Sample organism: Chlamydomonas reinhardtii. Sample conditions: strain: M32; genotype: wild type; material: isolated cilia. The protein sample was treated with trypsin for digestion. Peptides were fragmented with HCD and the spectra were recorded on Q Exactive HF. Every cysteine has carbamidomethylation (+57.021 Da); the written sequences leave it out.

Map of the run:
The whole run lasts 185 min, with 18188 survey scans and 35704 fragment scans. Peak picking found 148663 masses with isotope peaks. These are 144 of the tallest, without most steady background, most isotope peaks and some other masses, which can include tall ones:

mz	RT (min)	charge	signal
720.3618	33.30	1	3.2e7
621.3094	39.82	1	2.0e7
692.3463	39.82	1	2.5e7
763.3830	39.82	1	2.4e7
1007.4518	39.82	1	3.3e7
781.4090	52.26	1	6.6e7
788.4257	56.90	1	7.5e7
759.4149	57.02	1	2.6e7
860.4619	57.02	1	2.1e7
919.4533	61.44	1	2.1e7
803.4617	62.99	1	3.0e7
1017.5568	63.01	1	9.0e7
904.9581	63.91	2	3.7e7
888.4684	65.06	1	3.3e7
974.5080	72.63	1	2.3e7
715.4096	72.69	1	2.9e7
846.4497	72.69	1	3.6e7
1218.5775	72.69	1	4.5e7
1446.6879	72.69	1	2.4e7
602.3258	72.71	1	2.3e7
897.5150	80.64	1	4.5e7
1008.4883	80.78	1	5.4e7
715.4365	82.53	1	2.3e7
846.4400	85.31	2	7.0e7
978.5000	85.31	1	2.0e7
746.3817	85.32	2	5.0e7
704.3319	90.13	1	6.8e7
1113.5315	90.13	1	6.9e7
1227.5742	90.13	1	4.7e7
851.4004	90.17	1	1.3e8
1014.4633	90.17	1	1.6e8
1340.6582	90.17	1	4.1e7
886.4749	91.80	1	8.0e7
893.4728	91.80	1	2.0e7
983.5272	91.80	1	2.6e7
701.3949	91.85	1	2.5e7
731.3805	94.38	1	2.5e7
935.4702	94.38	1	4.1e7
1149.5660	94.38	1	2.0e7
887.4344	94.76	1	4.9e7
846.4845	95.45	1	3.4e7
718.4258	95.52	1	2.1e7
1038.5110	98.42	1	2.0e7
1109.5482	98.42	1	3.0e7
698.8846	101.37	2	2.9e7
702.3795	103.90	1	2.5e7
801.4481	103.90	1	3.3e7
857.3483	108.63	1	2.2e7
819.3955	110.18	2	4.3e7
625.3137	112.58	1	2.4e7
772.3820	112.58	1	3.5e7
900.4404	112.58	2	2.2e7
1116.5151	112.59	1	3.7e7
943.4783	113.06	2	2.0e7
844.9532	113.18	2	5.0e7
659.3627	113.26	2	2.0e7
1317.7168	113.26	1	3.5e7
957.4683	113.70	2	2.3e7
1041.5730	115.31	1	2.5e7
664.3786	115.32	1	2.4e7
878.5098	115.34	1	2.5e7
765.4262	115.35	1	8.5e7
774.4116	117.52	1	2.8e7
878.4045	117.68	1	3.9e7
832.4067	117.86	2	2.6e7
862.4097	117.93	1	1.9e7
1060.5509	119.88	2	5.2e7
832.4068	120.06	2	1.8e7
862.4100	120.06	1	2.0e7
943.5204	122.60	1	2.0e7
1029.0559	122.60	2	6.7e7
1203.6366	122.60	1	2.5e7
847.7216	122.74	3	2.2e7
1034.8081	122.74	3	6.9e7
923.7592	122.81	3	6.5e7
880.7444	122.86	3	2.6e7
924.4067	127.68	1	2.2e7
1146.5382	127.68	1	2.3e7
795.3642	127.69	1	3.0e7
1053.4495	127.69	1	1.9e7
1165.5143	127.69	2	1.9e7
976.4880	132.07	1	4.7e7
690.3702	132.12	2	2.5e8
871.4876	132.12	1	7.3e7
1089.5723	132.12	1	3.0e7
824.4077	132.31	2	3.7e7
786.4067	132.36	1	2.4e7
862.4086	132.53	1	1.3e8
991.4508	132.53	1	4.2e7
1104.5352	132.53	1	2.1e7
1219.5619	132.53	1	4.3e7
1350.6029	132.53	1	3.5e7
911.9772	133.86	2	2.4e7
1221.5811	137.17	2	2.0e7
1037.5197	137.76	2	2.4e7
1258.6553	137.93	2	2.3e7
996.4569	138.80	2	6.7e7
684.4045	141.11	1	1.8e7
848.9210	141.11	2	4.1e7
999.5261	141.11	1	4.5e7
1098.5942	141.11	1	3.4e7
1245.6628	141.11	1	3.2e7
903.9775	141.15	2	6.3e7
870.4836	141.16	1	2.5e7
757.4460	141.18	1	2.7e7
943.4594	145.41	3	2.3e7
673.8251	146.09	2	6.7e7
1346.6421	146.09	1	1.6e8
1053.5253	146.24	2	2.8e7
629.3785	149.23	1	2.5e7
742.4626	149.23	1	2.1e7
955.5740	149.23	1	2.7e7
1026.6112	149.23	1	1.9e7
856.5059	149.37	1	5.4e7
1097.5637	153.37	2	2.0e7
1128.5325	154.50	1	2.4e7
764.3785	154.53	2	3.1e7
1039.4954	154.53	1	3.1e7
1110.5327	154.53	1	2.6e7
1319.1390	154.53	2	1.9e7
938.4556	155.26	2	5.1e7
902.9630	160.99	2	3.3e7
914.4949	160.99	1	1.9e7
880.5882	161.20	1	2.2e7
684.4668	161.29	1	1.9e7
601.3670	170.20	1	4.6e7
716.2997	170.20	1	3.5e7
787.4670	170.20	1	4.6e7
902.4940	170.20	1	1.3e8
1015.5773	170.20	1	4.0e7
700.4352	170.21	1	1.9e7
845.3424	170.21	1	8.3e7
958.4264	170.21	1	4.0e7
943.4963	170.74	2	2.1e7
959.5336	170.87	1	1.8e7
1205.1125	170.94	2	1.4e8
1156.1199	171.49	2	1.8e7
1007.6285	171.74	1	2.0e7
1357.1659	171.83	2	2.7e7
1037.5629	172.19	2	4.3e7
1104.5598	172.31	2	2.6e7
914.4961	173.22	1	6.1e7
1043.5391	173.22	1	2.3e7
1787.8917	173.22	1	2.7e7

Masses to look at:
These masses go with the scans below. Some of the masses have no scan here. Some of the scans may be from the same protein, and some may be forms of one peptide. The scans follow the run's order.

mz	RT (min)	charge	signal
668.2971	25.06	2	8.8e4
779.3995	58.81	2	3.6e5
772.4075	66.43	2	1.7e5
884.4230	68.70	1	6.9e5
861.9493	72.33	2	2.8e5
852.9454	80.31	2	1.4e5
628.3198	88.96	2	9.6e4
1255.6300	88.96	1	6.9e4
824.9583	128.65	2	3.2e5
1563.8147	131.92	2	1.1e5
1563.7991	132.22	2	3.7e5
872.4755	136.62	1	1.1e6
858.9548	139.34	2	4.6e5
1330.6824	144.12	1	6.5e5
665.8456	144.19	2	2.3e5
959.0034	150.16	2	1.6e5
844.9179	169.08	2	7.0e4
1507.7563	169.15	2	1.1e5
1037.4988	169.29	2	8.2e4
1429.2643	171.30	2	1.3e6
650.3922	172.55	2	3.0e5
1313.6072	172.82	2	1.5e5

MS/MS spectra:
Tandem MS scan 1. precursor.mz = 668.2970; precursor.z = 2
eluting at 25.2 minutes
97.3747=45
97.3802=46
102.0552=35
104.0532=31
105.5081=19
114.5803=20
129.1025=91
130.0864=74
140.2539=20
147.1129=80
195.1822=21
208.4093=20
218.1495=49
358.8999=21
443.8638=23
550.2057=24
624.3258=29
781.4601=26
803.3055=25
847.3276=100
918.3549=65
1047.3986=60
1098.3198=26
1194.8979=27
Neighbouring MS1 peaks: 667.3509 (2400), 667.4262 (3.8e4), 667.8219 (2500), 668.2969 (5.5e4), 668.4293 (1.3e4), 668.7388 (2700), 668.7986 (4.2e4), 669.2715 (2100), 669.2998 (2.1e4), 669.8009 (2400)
Interpreted peaks: y1 +K 147.1129, y2 +A 218.1495, b7 847.3276, b8 +A 918.3549, b9 +E 1047.3986, y1-H2O 129.1025, y1-NH3 130.0864, E immonium 102.0552, M immonium 104.0532
Best match: MRGEEEDAEAAK
Confidence in the match: strong, 90%
From: Uncharacterized protein (CHLRE_11g482001v5, A0A2K3D8S7)

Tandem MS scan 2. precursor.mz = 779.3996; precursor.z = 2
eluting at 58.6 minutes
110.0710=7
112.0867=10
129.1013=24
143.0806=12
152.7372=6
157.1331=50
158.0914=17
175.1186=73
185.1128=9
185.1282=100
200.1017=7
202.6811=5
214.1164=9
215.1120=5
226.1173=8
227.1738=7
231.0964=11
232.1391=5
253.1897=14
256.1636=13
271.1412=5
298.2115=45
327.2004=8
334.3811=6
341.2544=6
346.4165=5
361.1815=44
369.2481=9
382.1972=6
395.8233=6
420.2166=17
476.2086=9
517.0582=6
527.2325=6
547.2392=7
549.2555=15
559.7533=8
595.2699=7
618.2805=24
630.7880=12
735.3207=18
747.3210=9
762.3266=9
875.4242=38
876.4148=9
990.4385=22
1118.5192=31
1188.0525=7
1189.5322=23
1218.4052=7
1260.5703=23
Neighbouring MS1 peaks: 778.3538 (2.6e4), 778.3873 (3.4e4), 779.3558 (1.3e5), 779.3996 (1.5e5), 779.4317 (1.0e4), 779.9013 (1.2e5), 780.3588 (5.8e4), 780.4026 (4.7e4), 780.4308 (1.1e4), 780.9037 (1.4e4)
Interpreted peaks: y1 +R 175.1186, y3 +AD 361.1815, y4 +D 476.2086, y5 +A 547.2392, y6 +A 618.2805, y7 +E 747.3210, y8 +K 875.4242, y9 +D 990.4385, y11 +GA 1118.5192, y11^2 559.7533, y12 +A 1189.5322, y12^2 595.2699, y13 +A 1260.5703, y13^2 630.7880, b2 +AL 185.1282, b3 +L 298.2115, b4 +A 369.2481, y1-NH3 158.0914, a2 157.1331, a4 341.2544, int(AA) 143.0806, int(AAG) 200.1017, int(LL) 227.1738, int(LAA) 256.1636, R-NH3 immonium 112.0867
Best match: ALLAAGADKEAADADR
Confidence in the match: very strong, 99%
From: Uncharacterized protein (CHLRE_11g482001v5, A0A2K3D8S7)

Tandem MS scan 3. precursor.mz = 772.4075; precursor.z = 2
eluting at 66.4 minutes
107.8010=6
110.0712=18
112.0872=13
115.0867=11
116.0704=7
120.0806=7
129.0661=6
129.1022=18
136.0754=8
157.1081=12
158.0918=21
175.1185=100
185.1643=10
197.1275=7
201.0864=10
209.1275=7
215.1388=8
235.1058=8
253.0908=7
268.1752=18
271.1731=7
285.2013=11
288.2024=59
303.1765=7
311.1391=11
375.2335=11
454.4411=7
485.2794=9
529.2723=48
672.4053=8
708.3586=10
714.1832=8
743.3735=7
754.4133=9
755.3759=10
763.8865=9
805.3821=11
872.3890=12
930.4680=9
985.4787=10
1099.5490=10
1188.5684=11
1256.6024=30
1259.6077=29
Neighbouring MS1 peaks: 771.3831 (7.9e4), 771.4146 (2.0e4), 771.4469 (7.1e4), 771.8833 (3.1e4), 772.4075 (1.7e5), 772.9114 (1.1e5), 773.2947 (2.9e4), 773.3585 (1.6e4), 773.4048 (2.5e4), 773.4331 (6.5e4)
Interpreted peaks: y1 +R 175.1185, y2 +L 288.2024, y6 672.4053, y10 1188.5684, y11 +A 1259.6077, y12^2 +R 708.3586, b2 +KR 285.2013, b4 +AE 485.2794, b6 +EE 743.3735, b8 +EL 985.4787, b11 +AAE 1256.6024, y1-H2O 157.1081, y1-NH3 158.0918, y2-NH3 271.1731, b2-NH3 268.1752, prec-NH3^2 763.8865, int(AE) 201.0864, R-NH3 immonium 112.0872
Best match: KRAEEEELAAELR
Confidence in the match: very strong, 99%
From: Uncharacterized protein (CHLRE_11g482001v5, A0A2K3D8S7)

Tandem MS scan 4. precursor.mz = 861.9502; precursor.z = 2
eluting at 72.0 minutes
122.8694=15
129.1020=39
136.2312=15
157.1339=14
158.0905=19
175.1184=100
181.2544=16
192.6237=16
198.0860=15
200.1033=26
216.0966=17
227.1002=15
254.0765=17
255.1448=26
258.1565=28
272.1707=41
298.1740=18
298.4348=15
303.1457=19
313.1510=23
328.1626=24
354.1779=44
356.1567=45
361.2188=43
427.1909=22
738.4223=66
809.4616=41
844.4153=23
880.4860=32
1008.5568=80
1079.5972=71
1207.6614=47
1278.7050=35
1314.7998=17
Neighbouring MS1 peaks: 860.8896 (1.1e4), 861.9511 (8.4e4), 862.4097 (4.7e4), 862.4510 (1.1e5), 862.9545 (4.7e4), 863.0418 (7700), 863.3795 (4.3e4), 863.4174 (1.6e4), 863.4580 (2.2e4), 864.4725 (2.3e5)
Interpreted peaks: y1 +R 175.1184, y2 +P 272.1707, y8 738.4223, y9 +A 809.4616, y10 +A 880.4860, y12 +GA 1008.5568, y13 +A 1079.5972, y15 +GA 1207.6614, y16 +A 1278.7050, y1-NH3 158.0905, y2-NH3 255.1448, b5-H2O 356.1567, b6-H2O 427.1909, int(ASG-H2O) 198.0860, int(GAA) 200.1033, int(ASG) 216.0966, int(PGGAA) 354.1779
Best match: ASASGAAGAAGAAAPGGAALPR
Confidence in the match: strong, 90%
From: Uncharacterized protein (CHLRE_11g482001v5, A0A2K3D8S7)

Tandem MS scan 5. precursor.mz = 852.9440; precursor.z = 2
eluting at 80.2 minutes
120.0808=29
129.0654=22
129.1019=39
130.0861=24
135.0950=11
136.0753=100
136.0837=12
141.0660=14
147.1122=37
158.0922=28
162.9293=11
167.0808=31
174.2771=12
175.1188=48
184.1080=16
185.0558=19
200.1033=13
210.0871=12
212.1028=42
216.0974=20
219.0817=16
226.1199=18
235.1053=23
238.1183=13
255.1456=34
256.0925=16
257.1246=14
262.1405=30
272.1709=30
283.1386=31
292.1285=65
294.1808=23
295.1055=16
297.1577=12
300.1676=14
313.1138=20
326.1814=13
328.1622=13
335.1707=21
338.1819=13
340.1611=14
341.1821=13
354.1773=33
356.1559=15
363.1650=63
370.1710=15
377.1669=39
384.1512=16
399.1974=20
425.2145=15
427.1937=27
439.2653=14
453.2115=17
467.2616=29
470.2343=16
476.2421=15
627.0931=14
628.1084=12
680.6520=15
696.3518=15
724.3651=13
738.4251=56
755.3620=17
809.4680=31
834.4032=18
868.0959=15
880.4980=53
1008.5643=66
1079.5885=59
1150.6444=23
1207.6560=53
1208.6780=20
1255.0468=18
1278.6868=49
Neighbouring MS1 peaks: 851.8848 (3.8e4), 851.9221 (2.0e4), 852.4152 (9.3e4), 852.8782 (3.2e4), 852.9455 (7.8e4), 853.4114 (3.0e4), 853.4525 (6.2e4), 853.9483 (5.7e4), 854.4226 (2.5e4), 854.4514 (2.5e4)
Compared with scan 4, the neutral mass is about 18.01 Da lighter. Shared peaks include scan 4's y2, y8, y9, y10, y12, y13, y15 and y16.
Interpreted peaks: y1 +R 175.1188, y2 +P 272.1709, y8 738.4251, y9 +A 809.4680, y10 +A 880.4980, y12 +GA 1008.5643, y13 +A 1079.5885, y14 +A 1150.6444, y15 +G 1207.6560, y16 +A 1278.6868, b5 356.1559, b6 +A 427.1937, y1-NH3 158.0922, y2-NH3 255.1456, y4-NH3 439.2653, b2-H2O 141.0660, b3-H2O 212.1028, a5 328.1622, a6 399.1974, int(GAA) 200.1033, int(APG) 226.1199, int(GAAG) 257.1246, int(APGG) 283.1386, int(AAPG) 297.1577, int(PGGAA) 354.1773, int(PGGAAL) 467.2616
Best match: ASAS[Dehydrated]GAAGAAGAAAPGGAALPR
Confidence in the match: weak, 60%
Other candidates: AS[Dehydrated]ASGAAGAAGAAAPGGAALPR [very weak, 25%]
Too few site-determining ions to place the modification firmly.
From: Uncharacterized protein (CHLRE_11g482001v5, A0A2K3D8S7)

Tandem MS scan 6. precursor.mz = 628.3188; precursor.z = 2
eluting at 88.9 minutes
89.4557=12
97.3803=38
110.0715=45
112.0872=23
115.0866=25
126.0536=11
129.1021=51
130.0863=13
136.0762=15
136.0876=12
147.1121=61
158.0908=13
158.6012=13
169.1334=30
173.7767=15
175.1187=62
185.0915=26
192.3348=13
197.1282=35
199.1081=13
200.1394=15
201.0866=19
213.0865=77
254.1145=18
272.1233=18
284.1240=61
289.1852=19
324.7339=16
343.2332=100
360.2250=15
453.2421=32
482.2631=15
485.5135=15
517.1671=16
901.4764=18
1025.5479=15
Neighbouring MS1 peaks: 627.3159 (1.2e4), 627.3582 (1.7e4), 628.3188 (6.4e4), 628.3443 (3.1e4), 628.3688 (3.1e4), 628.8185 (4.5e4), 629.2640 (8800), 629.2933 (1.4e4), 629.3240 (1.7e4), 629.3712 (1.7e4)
Interpreted peaks: y1 +K 147.1121, y3 +AA 289.1852, y4 +A 360.2250, y10 901.4764, b2 +PD 213.0865, b3 +A 284.1240, y1-H2O 129.1021, y1-NH3 130.0863, y2-H2O 200.1394, y12-H2O 1025.5479, a2 185.0915, int(AAE-H2O) 254.1145, int(AAE) 272.1233
Best match: PDAAAQAAAEAAAK
Confidence in the match: strong, 90%
From: Uncharacterized protein (CHLRE_11g482001v5, A0A2K3D8S7)

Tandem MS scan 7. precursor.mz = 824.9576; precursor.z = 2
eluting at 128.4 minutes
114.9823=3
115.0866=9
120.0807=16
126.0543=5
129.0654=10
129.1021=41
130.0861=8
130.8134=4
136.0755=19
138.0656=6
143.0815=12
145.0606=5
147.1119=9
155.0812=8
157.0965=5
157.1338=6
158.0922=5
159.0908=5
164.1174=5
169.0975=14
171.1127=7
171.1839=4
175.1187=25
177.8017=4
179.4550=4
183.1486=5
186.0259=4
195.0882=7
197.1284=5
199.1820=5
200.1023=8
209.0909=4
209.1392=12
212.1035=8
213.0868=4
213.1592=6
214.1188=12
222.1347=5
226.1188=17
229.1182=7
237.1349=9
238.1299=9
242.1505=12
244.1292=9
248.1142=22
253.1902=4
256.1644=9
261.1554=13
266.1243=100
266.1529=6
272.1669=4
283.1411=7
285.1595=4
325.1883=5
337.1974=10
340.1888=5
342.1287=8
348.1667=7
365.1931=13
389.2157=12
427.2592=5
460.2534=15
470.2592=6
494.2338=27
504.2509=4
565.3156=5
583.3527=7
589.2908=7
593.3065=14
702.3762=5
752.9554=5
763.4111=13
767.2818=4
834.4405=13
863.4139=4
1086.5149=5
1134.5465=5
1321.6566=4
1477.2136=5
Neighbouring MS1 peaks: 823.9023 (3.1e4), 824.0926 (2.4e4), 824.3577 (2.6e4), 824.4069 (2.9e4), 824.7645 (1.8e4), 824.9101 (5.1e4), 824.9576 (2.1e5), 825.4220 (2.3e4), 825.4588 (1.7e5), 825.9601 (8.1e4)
Interpreted peaks: y1 +K 147.1119, y2 +N 261.1554, y4 +GA 389.2157, y5 +A 460.2534, y6 +E 589.2908, y7 +L 702.3762, b2 +AG 129.0654, b3 +H 266.1243, b4 +V 365.1931, b5 +E 494.2338, b6 +V 593.3065, b8 +VA 763.4111, b9 +A 834.4405, y1-H2O 129.1021, y1-NH3 130.0861, y2-NH3 244.1292, y10-H2O^2 470.2592, b3-H2O 248.1142, a3 238.1299, a4 337.1974, int(AGA) 200.1023, int(VAA) 242.1505, int(AAL) 256.1644
Best match: AGHVEVVAALLEAGANK
Confidence in the match: very strong, 99%
From: Uncharacterized protein (CHLRE_11g482001v5, A0A2K3D8S7)

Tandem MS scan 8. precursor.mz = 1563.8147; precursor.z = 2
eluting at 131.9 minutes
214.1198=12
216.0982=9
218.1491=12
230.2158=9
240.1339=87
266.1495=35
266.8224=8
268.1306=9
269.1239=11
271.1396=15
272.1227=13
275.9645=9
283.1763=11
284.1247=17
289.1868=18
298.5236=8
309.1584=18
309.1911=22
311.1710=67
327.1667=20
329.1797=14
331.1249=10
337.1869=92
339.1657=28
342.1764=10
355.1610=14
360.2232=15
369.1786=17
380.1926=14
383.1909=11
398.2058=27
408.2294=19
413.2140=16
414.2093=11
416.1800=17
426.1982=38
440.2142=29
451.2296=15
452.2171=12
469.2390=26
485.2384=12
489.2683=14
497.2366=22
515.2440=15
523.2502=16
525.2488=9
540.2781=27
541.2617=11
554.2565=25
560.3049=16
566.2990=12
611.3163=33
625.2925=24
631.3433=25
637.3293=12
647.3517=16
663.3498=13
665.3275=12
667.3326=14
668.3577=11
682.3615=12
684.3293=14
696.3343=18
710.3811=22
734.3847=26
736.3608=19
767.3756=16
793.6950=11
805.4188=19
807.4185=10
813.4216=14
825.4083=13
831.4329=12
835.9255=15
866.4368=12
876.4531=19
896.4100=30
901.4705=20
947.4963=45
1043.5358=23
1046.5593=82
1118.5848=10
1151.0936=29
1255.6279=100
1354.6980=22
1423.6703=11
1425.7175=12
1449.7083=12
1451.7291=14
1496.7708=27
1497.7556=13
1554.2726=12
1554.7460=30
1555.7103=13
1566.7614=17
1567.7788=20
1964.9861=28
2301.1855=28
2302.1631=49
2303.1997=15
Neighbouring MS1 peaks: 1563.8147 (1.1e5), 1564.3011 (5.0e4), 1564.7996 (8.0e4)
Interpreted peaks: y2 +AK 218.1491, y3 +A 289.1868, y4 +A 360.2232, y5 +E 489.2683, y6 +A 560.3049, y7 +A 631.3433, y10 +AQA 901.4705, y12 +AA 1043.5358, y14 +PD 1255.6279, y15 +V 1354.6980, y16 +A 1425.7175, y17 +A 1496.7708, y22 1964.9861, y26 2301.1855, y26^2 1151.0936, b6 515.2440, b10 825.4083, y9-NH3 813.4216, b3-H2O 268.1306, b4-H2O 339.1657, b5-H2O 426.1982, b6-H2O 497.2366, b8-H2O 665.3275, b9-H2O 736.3608, prec-H2O^2 1554.2726, int(AAA) 214.1198, int(GAS) 216.0982, int(APA) 240.1339, int(APP) 266.1495, int(QAA) 271.1396, int(AAE) 272.1227, int(PDA) 284.1247, int(APAA) 311.1710, int(PTQ) 327.1667, int(AAPP) 337.1869, int(QAAA) 342.1764, int(PDAA) 355.1610, int(AVPD) 383.1909, int(APTQ) 398.2058, int(PTQAA) 469.2390, int(PTQAAA) 540.2781, int(PDAAAQ) 554.2565
Best match: EVGASAPAAAPPAAPTQAAAAVPDAAAQAAAEAAAK isolated at M+1
Confidence in the match: strong, 90%
From: Uncharacterized protein (CHLRE_11g482001v5, A0A2K3D8S7)

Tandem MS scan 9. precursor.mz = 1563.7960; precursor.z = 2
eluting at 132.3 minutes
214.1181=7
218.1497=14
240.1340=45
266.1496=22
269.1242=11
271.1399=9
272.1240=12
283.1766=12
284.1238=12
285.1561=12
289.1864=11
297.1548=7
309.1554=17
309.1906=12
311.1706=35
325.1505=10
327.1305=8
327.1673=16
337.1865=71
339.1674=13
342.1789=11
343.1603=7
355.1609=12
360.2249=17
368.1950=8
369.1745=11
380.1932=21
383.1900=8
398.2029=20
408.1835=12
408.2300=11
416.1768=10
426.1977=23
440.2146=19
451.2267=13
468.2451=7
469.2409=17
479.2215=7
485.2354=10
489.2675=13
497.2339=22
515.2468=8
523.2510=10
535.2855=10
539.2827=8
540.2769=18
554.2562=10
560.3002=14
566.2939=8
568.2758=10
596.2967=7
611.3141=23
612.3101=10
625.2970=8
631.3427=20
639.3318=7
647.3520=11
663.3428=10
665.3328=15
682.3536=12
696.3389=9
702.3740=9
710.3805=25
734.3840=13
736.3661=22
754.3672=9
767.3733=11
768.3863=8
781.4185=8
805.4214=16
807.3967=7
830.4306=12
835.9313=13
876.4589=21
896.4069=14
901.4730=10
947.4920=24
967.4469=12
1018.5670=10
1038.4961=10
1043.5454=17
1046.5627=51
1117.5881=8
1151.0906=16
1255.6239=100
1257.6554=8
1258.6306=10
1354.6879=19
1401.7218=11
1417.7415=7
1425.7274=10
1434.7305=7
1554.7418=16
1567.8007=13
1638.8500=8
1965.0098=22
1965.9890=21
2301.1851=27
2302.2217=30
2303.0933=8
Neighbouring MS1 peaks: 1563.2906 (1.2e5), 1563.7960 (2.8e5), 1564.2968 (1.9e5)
Interpreted peaks: y2 +AK 218.1497, y3 +A 289.1864, y4 +A 360.2249, y5 +E 489.2675, y6 +A 560.3002, y7 +A 631.3427, y8 +A 702.3740, y9 +Q 830.4306, y10 +A 901.4730, y12 +AA 1043.5454, y14 +PD 1255.6239, y15 +V 1354.6879, y16 +A 1425.7274, y18 +AA 1567.8007, y19 +A 1638.8500, y22 +PTQ 1965.0098, y26 2301.1851, y26^2 1151.0906, y29^2 +AAA 1257.6554, b6 515.2468, b7 +P 612.3101, b9 +AA 754.3672, b15 1258.6306, b4-H2O 339.1674, b5-H2O 426.1977, b6-H2O 497.2339, b8-H2O 665.3328, b9-H2O 736.3661, b10-H2O 807.3967, int(AAA) 214.1181, int(APA) 240.1340, int(APP) 266.1496, int(QAA) 271.1399, int(AAE) 272.1240, int(PDA) 284.1238, int(AAAA) 285.1561, int(PTQ-H2O) 309.1554, int(APAA) 311.1706, int(PTQ) 327.1673, int(AAPP) 337.1865, int(QAAA) 342.1789, int(AAAE) 343.1603, int(PDAA) 355.1609, int(AVPD) 383.1900, int(APTQ) 398.2029, int(PTQAA) 469.2409, int(PPAAPT) 535.2855, int(PTQAAA) 540.2769, int(PDAAAQ) 554.2562, int(PAAPTQ) 566.2939
Best match: EVGASAPAAAPPAAPTQAAAAVPDAAAQAAAEAAAK isolated at M+1
Confidence in the match: very strong, 99%
From: Uncharacterized protein (CHLRE_11g482001v5, A0A2K3D8S7)

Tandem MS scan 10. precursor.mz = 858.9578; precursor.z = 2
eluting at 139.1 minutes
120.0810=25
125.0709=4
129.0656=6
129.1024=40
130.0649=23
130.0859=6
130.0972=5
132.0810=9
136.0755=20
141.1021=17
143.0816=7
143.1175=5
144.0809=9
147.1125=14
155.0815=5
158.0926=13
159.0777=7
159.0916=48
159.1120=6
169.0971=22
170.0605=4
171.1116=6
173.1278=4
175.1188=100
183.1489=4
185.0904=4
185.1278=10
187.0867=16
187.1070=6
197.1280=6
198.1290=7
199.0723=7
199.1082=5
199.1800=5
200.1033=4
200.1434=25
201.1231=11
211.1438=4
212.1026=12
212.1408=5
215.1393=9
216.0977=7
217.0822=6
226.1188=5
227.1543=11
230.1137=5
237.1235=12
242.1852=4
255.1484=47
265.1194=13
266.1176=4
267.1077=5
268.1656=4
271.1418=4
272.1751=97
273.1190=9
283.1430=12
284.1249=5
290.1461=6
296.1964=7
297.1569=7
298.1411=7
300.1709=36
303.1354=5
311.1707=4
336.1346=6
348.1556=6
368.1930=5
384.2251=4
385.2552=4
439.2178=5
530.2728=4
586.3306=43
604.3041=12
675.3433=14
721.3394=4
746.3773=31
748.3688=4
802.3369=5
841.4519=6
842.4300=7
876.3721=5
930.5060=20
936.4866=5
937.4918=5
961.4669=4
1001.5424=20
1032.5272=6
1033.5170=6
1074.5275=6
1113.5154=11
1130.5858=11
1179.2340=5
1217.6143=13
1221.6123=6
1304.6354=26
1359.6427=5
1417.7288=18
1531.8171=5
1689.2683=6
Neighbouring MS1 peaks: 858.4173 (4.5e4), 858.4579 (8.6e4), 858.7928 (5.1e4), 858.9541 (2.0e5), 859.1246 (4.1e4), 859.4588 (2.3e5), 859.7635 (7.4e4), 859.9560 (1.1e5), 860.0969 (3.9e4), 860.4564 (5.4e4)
Interpreted peaks: y1 +R 175.1188, y2 +D 290.1461, y6 604.3041, y7 +A 675.3433, y8 +A 746.3773, y10 +AL 930.5060, y11 +A 1001.5424, y12 +E 1130.5858, y13 +S 1217.6143, y14 +S 1304.6354, y15 +L 1417.7288, b2 +WL 300.1709, y1-NH3 158.0926, y2-NH3 273.1190, y9-H2O 841.4519, y9-NH3 842.4300, a2 272.1751, a3 385.2552, int(AG) 129.0656, int(AA) 143.0816, int(AS) 159.0777, int(SV-CO) 159.1120, int(SV-H2O) 169.0971, int(LS-CO) 173.1278, int(AL) 185.1278, int(SV) 187.1070, int(SE-H2O) 199.0723, int(AAG) 200.1033, int(LS) 201.1231, int(GAS) 216.0977, int(SE) 217.0822, int(AAGA) 271.1418, W immonium 159.0916
Best match: WLLSSEAALAAGASVDR
Confidence in the match: very strong, 99%
From: Uncharacterized protein (CHLRE_11g482001v5, A0A2K3D8S7)

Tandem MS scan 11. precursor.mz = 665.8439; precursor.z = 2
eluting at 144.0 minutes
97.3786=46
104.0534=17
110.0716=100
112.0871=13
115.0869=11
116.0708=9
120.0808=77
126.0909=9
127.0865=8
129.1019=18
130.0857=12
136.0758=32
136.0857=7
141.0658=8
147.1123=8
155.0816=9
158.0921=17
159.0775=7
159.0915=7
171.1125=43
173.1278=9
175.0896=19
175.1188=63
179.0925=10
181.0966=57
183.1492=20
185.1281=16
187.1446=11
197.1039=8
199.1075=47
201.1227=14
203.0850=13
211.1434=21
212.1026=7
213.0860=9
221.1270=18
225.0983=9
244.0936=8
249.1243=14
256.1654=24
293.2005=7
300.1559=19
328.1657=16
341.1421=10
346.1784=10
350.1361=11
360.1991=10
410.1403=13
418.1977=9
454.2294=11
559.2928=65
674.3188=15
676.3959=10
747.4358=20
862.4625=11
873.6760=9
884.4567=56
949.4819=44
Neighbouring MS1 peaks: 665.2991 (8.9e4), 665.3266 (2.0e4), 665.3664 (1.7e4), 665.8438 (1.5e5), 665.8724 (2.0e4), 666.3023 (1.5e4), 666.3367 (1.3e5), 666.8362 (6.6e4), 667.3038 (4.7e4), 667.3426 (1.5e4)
Interpreted peaks: y1 +R 175.1188, y4 +GGA 360.1991, y7 +GAA 559.2928, y8 +D 674.3188, y10 +PI 884.4567, b2 +PT 199.1075, b3 +F 346.1784, y1-NH3 158.0921, b2-H2O 181.0966, b3-H2O 328.1657, a2 171.1125, int(DGA) 244.0936, int(PIDGA) 454.2294, R-NH3 immonium 112.0871, F immonium 120.0808
Best match: PTFTPIDGAAGGAR
Confidence in the match: very strong, 99%
From: Uncharacterized protein (CHLRE_11g482001v5, A0A2K3D8S7)

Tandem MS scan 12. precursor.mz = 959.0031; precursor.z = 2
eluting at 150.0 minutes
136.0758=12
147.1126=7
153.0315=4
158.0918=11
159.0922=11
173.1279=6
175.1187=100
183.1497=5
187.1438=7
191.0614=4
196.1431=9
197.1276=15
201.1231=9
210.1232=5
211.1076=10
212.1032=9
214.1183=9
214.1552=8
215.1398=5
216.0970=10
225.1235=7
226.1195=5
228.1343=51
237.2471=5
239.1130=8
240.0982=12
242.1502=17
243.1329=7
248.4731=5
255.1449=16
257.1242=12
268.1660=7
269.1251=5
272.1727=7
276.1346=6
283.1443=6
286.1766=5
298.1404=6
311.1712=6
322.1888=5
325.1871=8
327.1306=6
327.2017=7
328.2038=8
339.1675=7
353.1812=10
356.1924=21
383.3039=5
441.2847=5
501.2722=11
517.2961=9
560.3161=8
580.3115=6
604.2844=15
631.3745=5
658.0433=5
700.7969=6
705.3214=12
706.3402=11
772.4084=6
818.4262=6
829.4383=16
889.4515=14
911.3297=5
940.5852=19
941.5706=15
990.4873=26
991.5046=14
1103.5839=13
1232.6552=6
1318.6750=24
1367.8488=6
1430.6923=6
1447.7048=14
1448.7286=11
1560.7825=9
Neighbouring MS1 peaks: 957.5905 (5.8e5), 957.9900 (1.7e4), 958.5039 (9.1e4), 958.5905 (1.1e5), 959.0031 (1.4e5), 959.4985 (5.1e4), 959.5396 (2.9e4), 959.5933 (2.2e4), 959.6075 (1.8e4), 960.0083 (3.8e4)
Interpreted peaks: y1 +R 175.1187, y5 604.2844, y6 +T 705.3214, y8 +AL 889.4515, y9 +T 990.4873, y10 +L 1103.5839, y12 +SQ 1318.6750, y13 +E 1447.7048, y14 +L 1560.7825, b2 +VQ 228.1343, b3 +Q 356.1924, y1-NH3 158.0918, y13-NH3 1430.6923, b2-H2O 210.1232, b2-NH3 211.1076, b3-NH3 339.1675, b5-H2O 580.3115, int(LT-CO) 187.1438, int(LT-H2O) 197.1276, int(QL-CO) 214.1552, int(LT) 215.1398, int(SQ) 216.0970, int(LE-H2O) 225.1235, int(QL) 242.1502, int(LE) 243.1329, int(QQ) 257.1242, int(LTA-H2O) 268.1660, int(LTA) 286.1766, W immonium 159.0922
Best match: VQQLESQLTALTGAWDR isolated at M+1
Confidence in the match: very strong, 99%
From: Uncharacterized protein (CHLRE_03g144584v5, A0A2K3DV81)

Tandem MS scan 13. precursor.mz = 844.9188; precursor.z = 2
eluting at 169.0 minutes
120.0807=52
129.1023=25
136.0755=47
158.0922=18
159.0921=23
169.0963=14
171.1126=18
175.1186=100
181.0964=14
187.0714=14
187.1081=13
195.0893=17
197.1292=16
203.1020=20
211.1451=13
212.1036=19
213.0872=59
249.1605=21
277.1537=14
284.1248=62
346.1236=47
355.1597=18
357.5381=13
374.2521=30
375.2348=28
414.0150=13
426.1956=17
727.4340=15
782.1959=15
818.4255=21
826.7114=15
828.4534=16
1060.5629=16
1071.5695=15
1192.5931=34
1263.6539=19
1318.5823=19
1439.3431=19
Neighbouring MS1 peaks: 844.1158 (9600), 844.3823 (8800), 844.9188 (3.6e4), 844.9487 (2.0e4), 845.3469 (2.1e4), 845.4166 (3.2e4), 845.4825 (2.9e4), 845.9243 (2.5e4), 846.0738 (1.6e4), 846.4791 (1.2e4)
Interpreted peaks: y1 +R 175.1186, y12 1192.5931, b2 +PD 213.0872, b3 +A 284.1248, b4 +A 355.1597, b5 +A 426.1956, y1-NH3 158.0922, int(DA) 187.0714, int(PL) 211.1451, int(LY-CO) 249.1605, int(LY) 277.1537, Y immonium 136.0755
Best match: PDAAAAGGATPLYEAASR
Confidence in the match: moderate, 80%
From: Uncharacterized protein (CHLRE_11g482001v5, A0A2K3D8S7), if the peptide is right

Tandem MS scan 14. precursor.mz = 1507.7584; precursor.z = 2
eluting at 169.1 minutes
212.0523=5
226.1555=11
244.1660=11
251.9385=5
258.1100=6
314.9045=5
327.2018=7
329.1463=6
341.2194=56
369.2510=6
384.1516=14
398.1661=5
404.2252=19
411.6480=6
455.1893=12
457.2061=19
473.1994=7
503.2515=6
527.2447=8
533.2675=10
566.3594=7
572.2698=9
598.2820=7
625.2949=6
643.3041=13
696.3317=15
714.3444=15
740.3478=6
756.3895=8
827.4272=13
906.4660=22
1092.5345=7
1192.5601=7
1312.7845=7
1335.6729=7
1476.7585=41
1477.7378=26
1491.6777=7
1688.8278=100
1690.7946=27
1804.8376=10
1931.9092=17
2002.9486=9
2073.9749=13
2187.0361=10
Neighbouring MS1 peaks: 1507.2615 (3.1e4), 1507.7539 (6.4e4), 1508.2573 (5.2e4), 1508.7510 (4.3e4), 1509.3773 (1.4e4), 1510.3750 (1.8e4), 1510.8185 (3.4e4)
Interpreted peaks: y4 404.2252, y5 +E 533.2675, y6 +Y 696.3317, y8 +PL 906.4660, y16 1476.7585, y18 +PD 1688.8278, y21 +GAD 1931.9092, y22 +A 2002.9486, y23 +A 2073.9749, b6 473.1994, b7 +V 572.2698, b8 +A 643.3041, b9 +A 714.3444, b10 +L 827.4272, b5-H2O 384.1516, b6-H2O 455.1893, b8-H2O 625.2949, int(ADA) 258.1100, int(DAAA) 329.1463, int(AALL) 369.2510, int(PLYE) 503.2515
Best match: AGSADAVAALLAAGADPDAAAAGGATPLYEAASR isolated at M+1
Confidence in the match: strong, 90%
From: Uncharacterized protein (CHLRE_11g482001v5, A0A2K3D8S7)

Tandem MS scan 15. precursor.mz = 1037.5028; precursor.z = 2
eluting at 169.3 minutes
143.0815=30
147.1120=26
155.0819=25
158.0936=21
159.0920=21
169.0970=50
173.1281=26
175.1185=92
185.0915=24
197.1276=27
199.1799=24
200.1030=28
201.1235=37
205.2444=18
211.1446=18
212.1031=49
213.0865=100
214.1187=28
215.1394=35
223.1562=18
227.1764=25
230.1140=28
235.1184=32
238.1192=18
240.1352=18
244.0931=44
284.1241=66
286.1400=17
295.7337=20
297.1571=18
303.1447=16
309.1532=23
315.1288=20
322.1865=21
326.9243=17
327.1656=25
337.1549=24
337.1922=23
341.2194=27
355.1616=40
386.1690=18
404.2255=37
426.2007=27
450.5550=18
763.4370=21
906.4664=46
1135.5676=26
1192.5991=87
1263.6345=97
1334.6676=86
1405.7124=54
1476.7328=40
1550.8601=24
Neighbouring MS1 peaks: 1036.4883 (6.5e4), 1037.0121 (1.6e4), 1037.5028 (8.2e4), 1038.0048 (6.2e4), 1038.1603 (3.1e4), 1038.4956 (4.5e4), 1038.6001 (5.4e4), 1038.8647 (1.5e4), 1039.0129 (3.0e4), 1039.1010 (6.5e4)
Interpreted peaks: y1 +R 175.1185, y4 +AAS 404.2255, y8 906.4664, y11 +GAT 1135.5676, y12 +G 1192.5991, y13 +A 1263.6345, y14 +A 1334.6676, y15 +A 1405.7124, y16 +A 1476.7328, b2 +AA 143.0815, b3 +G 200.1030, b5 +AD 386.1690, y1-NH3 158.0936, int(GAT-H2O) 212.1031, int(AAA) 214.1187, int(GAT) 230.1140, int(GAD) 244.0931, int(ADP) 284.1241, int(AGAD) 315.1288, int(GATP) 327.1656, int(PDAA) 355.1616, int(PDAAA) 426.2007
Best match: AAGADPDAAAAGGATPLYEAASR
Confidence in the match: very strong, 99%
From: Uncharacterized protein (CHLRE_11g482001v5, A0A2K3D8S7)

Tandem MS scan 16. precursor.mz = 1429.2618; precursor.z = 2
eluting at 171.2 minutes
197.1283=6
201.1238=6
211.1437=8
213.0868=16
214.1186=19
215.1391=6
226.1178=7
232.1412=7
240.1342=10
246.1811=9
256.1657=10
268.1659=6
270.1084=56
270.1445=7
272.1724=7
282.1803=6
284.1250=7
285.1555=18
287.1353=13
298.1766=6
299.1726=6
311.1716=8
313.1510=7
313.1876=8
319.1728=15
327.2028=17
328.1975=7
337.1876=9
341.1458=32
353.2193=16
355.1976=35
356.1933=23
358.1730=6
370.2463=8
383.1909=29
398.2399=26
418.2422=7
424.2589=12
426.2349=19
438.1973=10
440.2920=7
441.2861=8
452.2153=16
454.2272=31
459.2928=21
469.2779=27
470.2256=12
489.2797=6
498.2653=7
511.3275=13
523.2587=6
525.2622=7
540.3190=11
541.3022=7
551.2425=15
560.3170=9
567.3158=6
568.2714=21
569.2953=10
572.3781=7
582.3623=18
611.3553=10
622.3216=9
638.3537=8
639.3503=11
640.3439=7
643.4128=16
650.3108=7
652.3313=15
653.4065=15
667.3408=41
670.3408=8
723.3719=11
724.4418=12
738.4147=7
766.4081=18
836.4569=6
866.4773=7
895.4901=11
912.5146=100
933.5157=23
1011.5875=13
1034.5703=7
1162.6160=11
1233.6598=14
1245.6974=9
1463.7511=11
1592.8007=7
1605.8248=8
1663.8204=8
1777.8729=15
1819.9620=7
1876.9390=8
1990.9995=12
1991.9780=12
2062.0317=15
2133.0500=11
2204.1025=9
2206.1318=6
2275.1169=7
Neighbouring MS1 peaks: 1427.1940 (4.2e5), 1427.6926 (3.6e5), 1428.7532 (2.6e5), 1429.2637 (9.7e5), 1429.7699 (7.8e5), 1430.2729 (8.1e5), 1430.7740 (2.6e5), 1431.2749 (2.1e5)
Interpreted peaks: y2 +GR 232.1412, y3 +S 319.1728, y4 +V 418.2422, y5 +A 489.2797, y6 +A 560.3170, y7 +Y 723.3719, y8 +L 836.4569, y9 +P 933.5157, y10 +T 1034.5703, y12 +GA 1162.6160, y13 +A 1233.6598, y15 +TE 1463.7511, y16 +E 1592.8007, y17 +A 1663.8204, y18 +N 1777.8729, y19 +V 1876.9390, y20 +N 1990.9995, y21 +A 2062.0317, y22 +A 2133.0500, y23 +A 2204.1025, y24 +A 2275.1169, b3 +AAA 214.1186, b4 +A 285.1555, b5 +A 356.1933, b6 +L 469.2779, b7 +L 582.3623, b8 +A 653.4065, b9 +A 724.4418, b18-H2O 1605.8248, a5 328.1975, a6 441.2861, int(AAL) 256.1657, int(ATP) 270.1445, int(AAAL) 327.2028
Best match: AAAAALLAAAANVNAETEAGATPLYAAVSGR isolated at M+1
Confidence in the match: very strong, 99%
From: Uncharacterized protein (CHLRE_11g482001v5, A0A2K3D8S7)

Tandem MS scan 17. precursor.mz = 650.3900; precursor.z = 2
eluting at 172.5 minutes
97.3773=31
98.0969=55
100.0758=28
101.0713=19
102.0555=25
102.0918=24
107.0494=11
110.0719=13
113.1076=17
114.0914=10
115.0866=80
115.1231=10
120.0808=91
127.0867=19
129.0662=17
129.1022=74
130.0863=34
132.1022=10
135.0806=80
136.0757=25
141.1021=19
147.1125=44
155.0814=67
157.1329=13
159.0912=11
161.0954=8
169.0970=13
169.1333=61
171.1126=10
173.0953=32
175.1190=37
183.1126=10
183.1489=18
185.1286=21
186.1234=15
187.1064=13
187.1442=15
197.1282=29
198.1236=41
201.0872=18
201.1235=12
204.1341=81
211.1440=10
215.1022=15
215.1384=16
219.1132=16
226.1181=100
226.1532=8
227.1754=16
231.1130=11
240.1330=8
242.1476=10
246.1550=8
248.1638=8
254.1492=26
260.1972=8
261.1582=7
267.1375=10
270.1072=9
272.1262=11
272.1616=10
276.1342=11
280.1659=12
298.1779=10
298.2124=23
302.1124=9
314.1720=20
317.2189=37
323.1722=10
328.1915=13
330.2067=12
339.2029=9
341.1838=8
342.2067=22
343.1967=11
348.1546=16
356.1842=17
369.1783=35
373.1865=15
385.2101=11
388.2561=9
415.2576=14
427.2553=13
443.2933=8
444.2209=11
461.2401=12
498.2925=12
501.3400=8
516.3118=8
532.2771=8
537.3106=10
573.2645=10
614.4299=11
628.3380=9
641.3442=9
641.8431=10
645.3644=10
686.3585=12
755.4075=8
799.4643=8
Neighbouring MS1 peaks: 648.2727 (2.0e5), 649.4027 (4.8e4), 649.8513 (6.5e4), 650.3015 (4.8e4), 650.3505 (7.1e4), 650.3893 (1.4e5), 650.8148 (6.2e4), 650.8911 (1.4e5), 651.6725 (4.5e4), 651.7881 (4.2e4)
Interpreted peaks: y1 +K 147.1125, y2 +G 204.1341, y3 +L 317.2189, y5 +AL 501.3400, y6 +L 614.4299, b2 +PQ 226.1181, b3 +F 373.1865, b4 +A 444.2209, b5 +E 573.2645, b6 +L 686.3585, y1-H2O 129.1022, y1-NH3 130.0863, y2-H2O 186.1234, y2-NH3 187.1064, a2 198.1236, int(LLA) 298.2124, int(AEL) 314.1720, int(FAE) 348.1546, int(AELL) 427.2553, int(FAEL) 461.2401, Q immonium 101.0713, E immonium 102.0555, F immonium 120.0808
Best match: PQFAELLALLGK
Confidence in the match: very strong, 99%
From: Uncharacterized protein (CHLRE_11g482001v5, A0A2K3D8S7)

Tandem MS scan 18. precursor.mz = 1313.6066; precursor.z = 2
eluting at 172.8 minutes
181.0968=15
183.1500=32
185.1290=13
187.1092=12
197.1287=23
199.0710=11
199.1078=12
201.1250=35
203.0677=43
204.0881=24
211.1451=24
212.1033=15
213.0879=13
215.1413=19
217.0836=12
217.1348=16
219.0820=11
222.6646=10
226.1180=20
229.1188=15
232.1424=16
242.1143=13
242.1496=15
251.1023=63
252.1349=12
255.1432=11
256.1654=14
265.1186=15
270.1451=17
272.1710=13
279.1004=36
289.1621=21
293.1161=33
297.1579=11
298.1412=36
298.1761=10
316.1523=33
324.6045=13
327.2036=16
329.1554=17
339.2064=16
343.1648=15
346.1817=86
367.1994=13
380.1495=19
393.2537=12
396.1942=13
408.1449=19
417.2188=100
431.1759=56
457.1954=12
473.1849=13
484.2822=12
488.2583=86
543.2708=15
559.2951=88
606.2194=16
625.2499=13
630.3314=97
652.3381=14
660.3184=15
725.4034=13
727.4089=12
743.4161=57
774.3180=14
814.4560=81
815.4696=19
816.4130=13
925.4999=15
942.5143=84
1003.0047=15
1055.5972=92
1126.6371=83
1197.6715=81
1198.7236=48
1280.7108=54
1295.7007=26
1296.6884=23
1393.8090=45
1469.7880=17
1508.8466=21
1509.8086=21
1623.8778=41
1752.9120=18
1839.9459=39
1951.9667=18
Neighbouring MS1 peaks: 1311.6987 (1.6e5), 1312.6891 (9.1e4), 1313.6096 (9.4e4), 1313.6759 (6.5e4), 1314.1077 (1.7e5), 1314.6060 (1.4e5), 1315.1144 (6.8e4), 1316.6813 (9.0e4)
Interpreted peaks: y2 +GR 232.1424, y3 +G 289.1621, y4 +G 346.1817, y5 +A 417.2188, y6 +A 488.2583, y7 +A 559.2951, y8 +A 630.3314, y9 +L 743.4161, y10 +A 814.4560, y11 +Q 942.5143, y12 +L 1055.5972, y13 +A 1126.6371, y14 +A 1197.6715, b2 +DS 203.0677, b3 +L 316.1523, b4 +D 431.1759, y4-NH3 329.1554, y11-NH3 925.4999, y15-CH4SO 1280.7108, b3-H2O 298.1412, int(AL) 185.1290, int(ES-H2O) 199.0710, int(SL) 201.1250, int(ES) 217.0836, int(M[Oxidation]A) 219.0820, int(LD) 229.1188, int(LQ) 242.1496, int(DY-CO) 251.1023, int(AAL) 256.1654, int(YE-CO) 265.1186, int(DY) 279.1004, int(YE) 293.1161, int(ALAA) 327.2036, int(EDDL) 473.1849
Best match: DSLDYESEDDLM[Oxidation]AALQALAAAAGGGR
Confidence in the match: very strong, 99%
From: Uncharacterized protein (CHLRE_11g482001v5, A0A2K3D8S7)

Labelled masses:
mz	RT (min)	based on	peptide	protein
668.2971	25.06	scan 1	MRGEEEDAEAAK	Uncharacterized protein (A0A2K3D8S7)
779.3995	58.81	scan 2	ALLAAGADKEAADADR	Uncharacterized protein (A0A2K3D8S7)
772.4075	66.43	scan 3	KRAEEEELAAELR	Uncharacterized protein (A0A2K3D8S7)
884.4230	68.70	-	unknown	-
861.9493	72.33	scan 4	ASASGAAGAAGAAAPGGAALPR	Uncharacterized protein (A0A2K3D8S7)
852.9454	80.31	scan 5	ASAS[Dehydrated]GAAGAAGAAAPGGAALPR (site uncertain)	Uncharacterized protein (A0A2K3D8S7)
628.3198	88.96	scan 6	PDAAAQAAAEAAAK	Uncharacterized protein (A0A2K3D8S7)
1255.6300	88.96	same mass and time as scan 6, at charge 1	PDAAAQAAAEAAAK	Uncharacterized protein (A0A2K3D8S7)
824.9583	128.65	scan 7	AGHVEVVAALLEAGANK	Uncharacterized protein (A0A2K3D8S7)
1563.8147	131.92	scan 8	EVGASAPAAAPPAAPTQAAAAVPDAAAQAAAEAAAK isolated at M+1	Uncharacterized protein (A0A2K3D8S7)
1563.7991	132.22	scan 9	EVGASAPAAAPPAAPTQAAAAVPDAAAQAAAEAAAK isolated at M+1	Uncharacterized protein (A0A2K3D8S7)
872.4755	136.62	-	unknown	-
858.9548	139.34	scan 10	WLLSSEAALAAGASVDR	Uncharacterized protein (A0A2K3D8S7)
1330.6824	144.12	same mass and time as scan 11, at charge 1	PTFTPIDGAAGGAR	Uncharacterized protein (A0A2K3D8S7)
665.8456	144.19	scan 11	PTFTPIDGAAGGAR	Uncharacterized protein (A0A2K3D8S7)
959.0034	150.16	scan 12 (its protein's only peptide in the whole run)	VQQLESQLTALTGAWDR isolated at M+1	Uncharacterized protein (A0A2K3DV81) (rests on one peptide)
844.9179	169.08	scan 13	PDAAAAGGATPLYEAASR (uncertain)	Uncharacterized protein (A0A2K3D8S7), if the peptide is right
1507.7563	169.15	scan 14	AGSADAVAALLAAGADPDAAAAGGATPLYEAASR isolated at M+1	Uncharacterized protein (A0A2K3D8S7)
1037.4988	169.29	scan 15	AAGADPDAAAAGGATPLYEAASR	Uncharacterized protein (A0A2K3D8S7)
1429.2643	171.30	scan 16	AAAAALLAAAANVNAETEAGATPLYAAVSGR isolated at M+1	Uncharacterized protein (A0A2K3D8S7)
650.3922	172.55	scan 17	PQFAELLALLGK	Uncharacterized protein (A0A2K3D8S7)
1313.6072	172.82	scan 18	DSLDYESEDDLM[Oxidation]AALQALAAAAGGGR	Uncharacterized protein (A0A2K3D8S7)

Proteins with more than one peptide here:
- Scans 1, 2, 3, 4, 5, 6, 7, 8, 9, 10, 11, 14, 15, 16, 17 and 18: 14 peptides of Uncharacterized protein (CHLRE_11g482001v5, A0A2K3D8S7). These scans cover residues 44-79, 134-145, 219-231, 383-394, 438-473, 665-690, 756-789, 826-856, 863-879, 937-952 and 962-978 of its 1101 residues. Scan 13 may belong here too.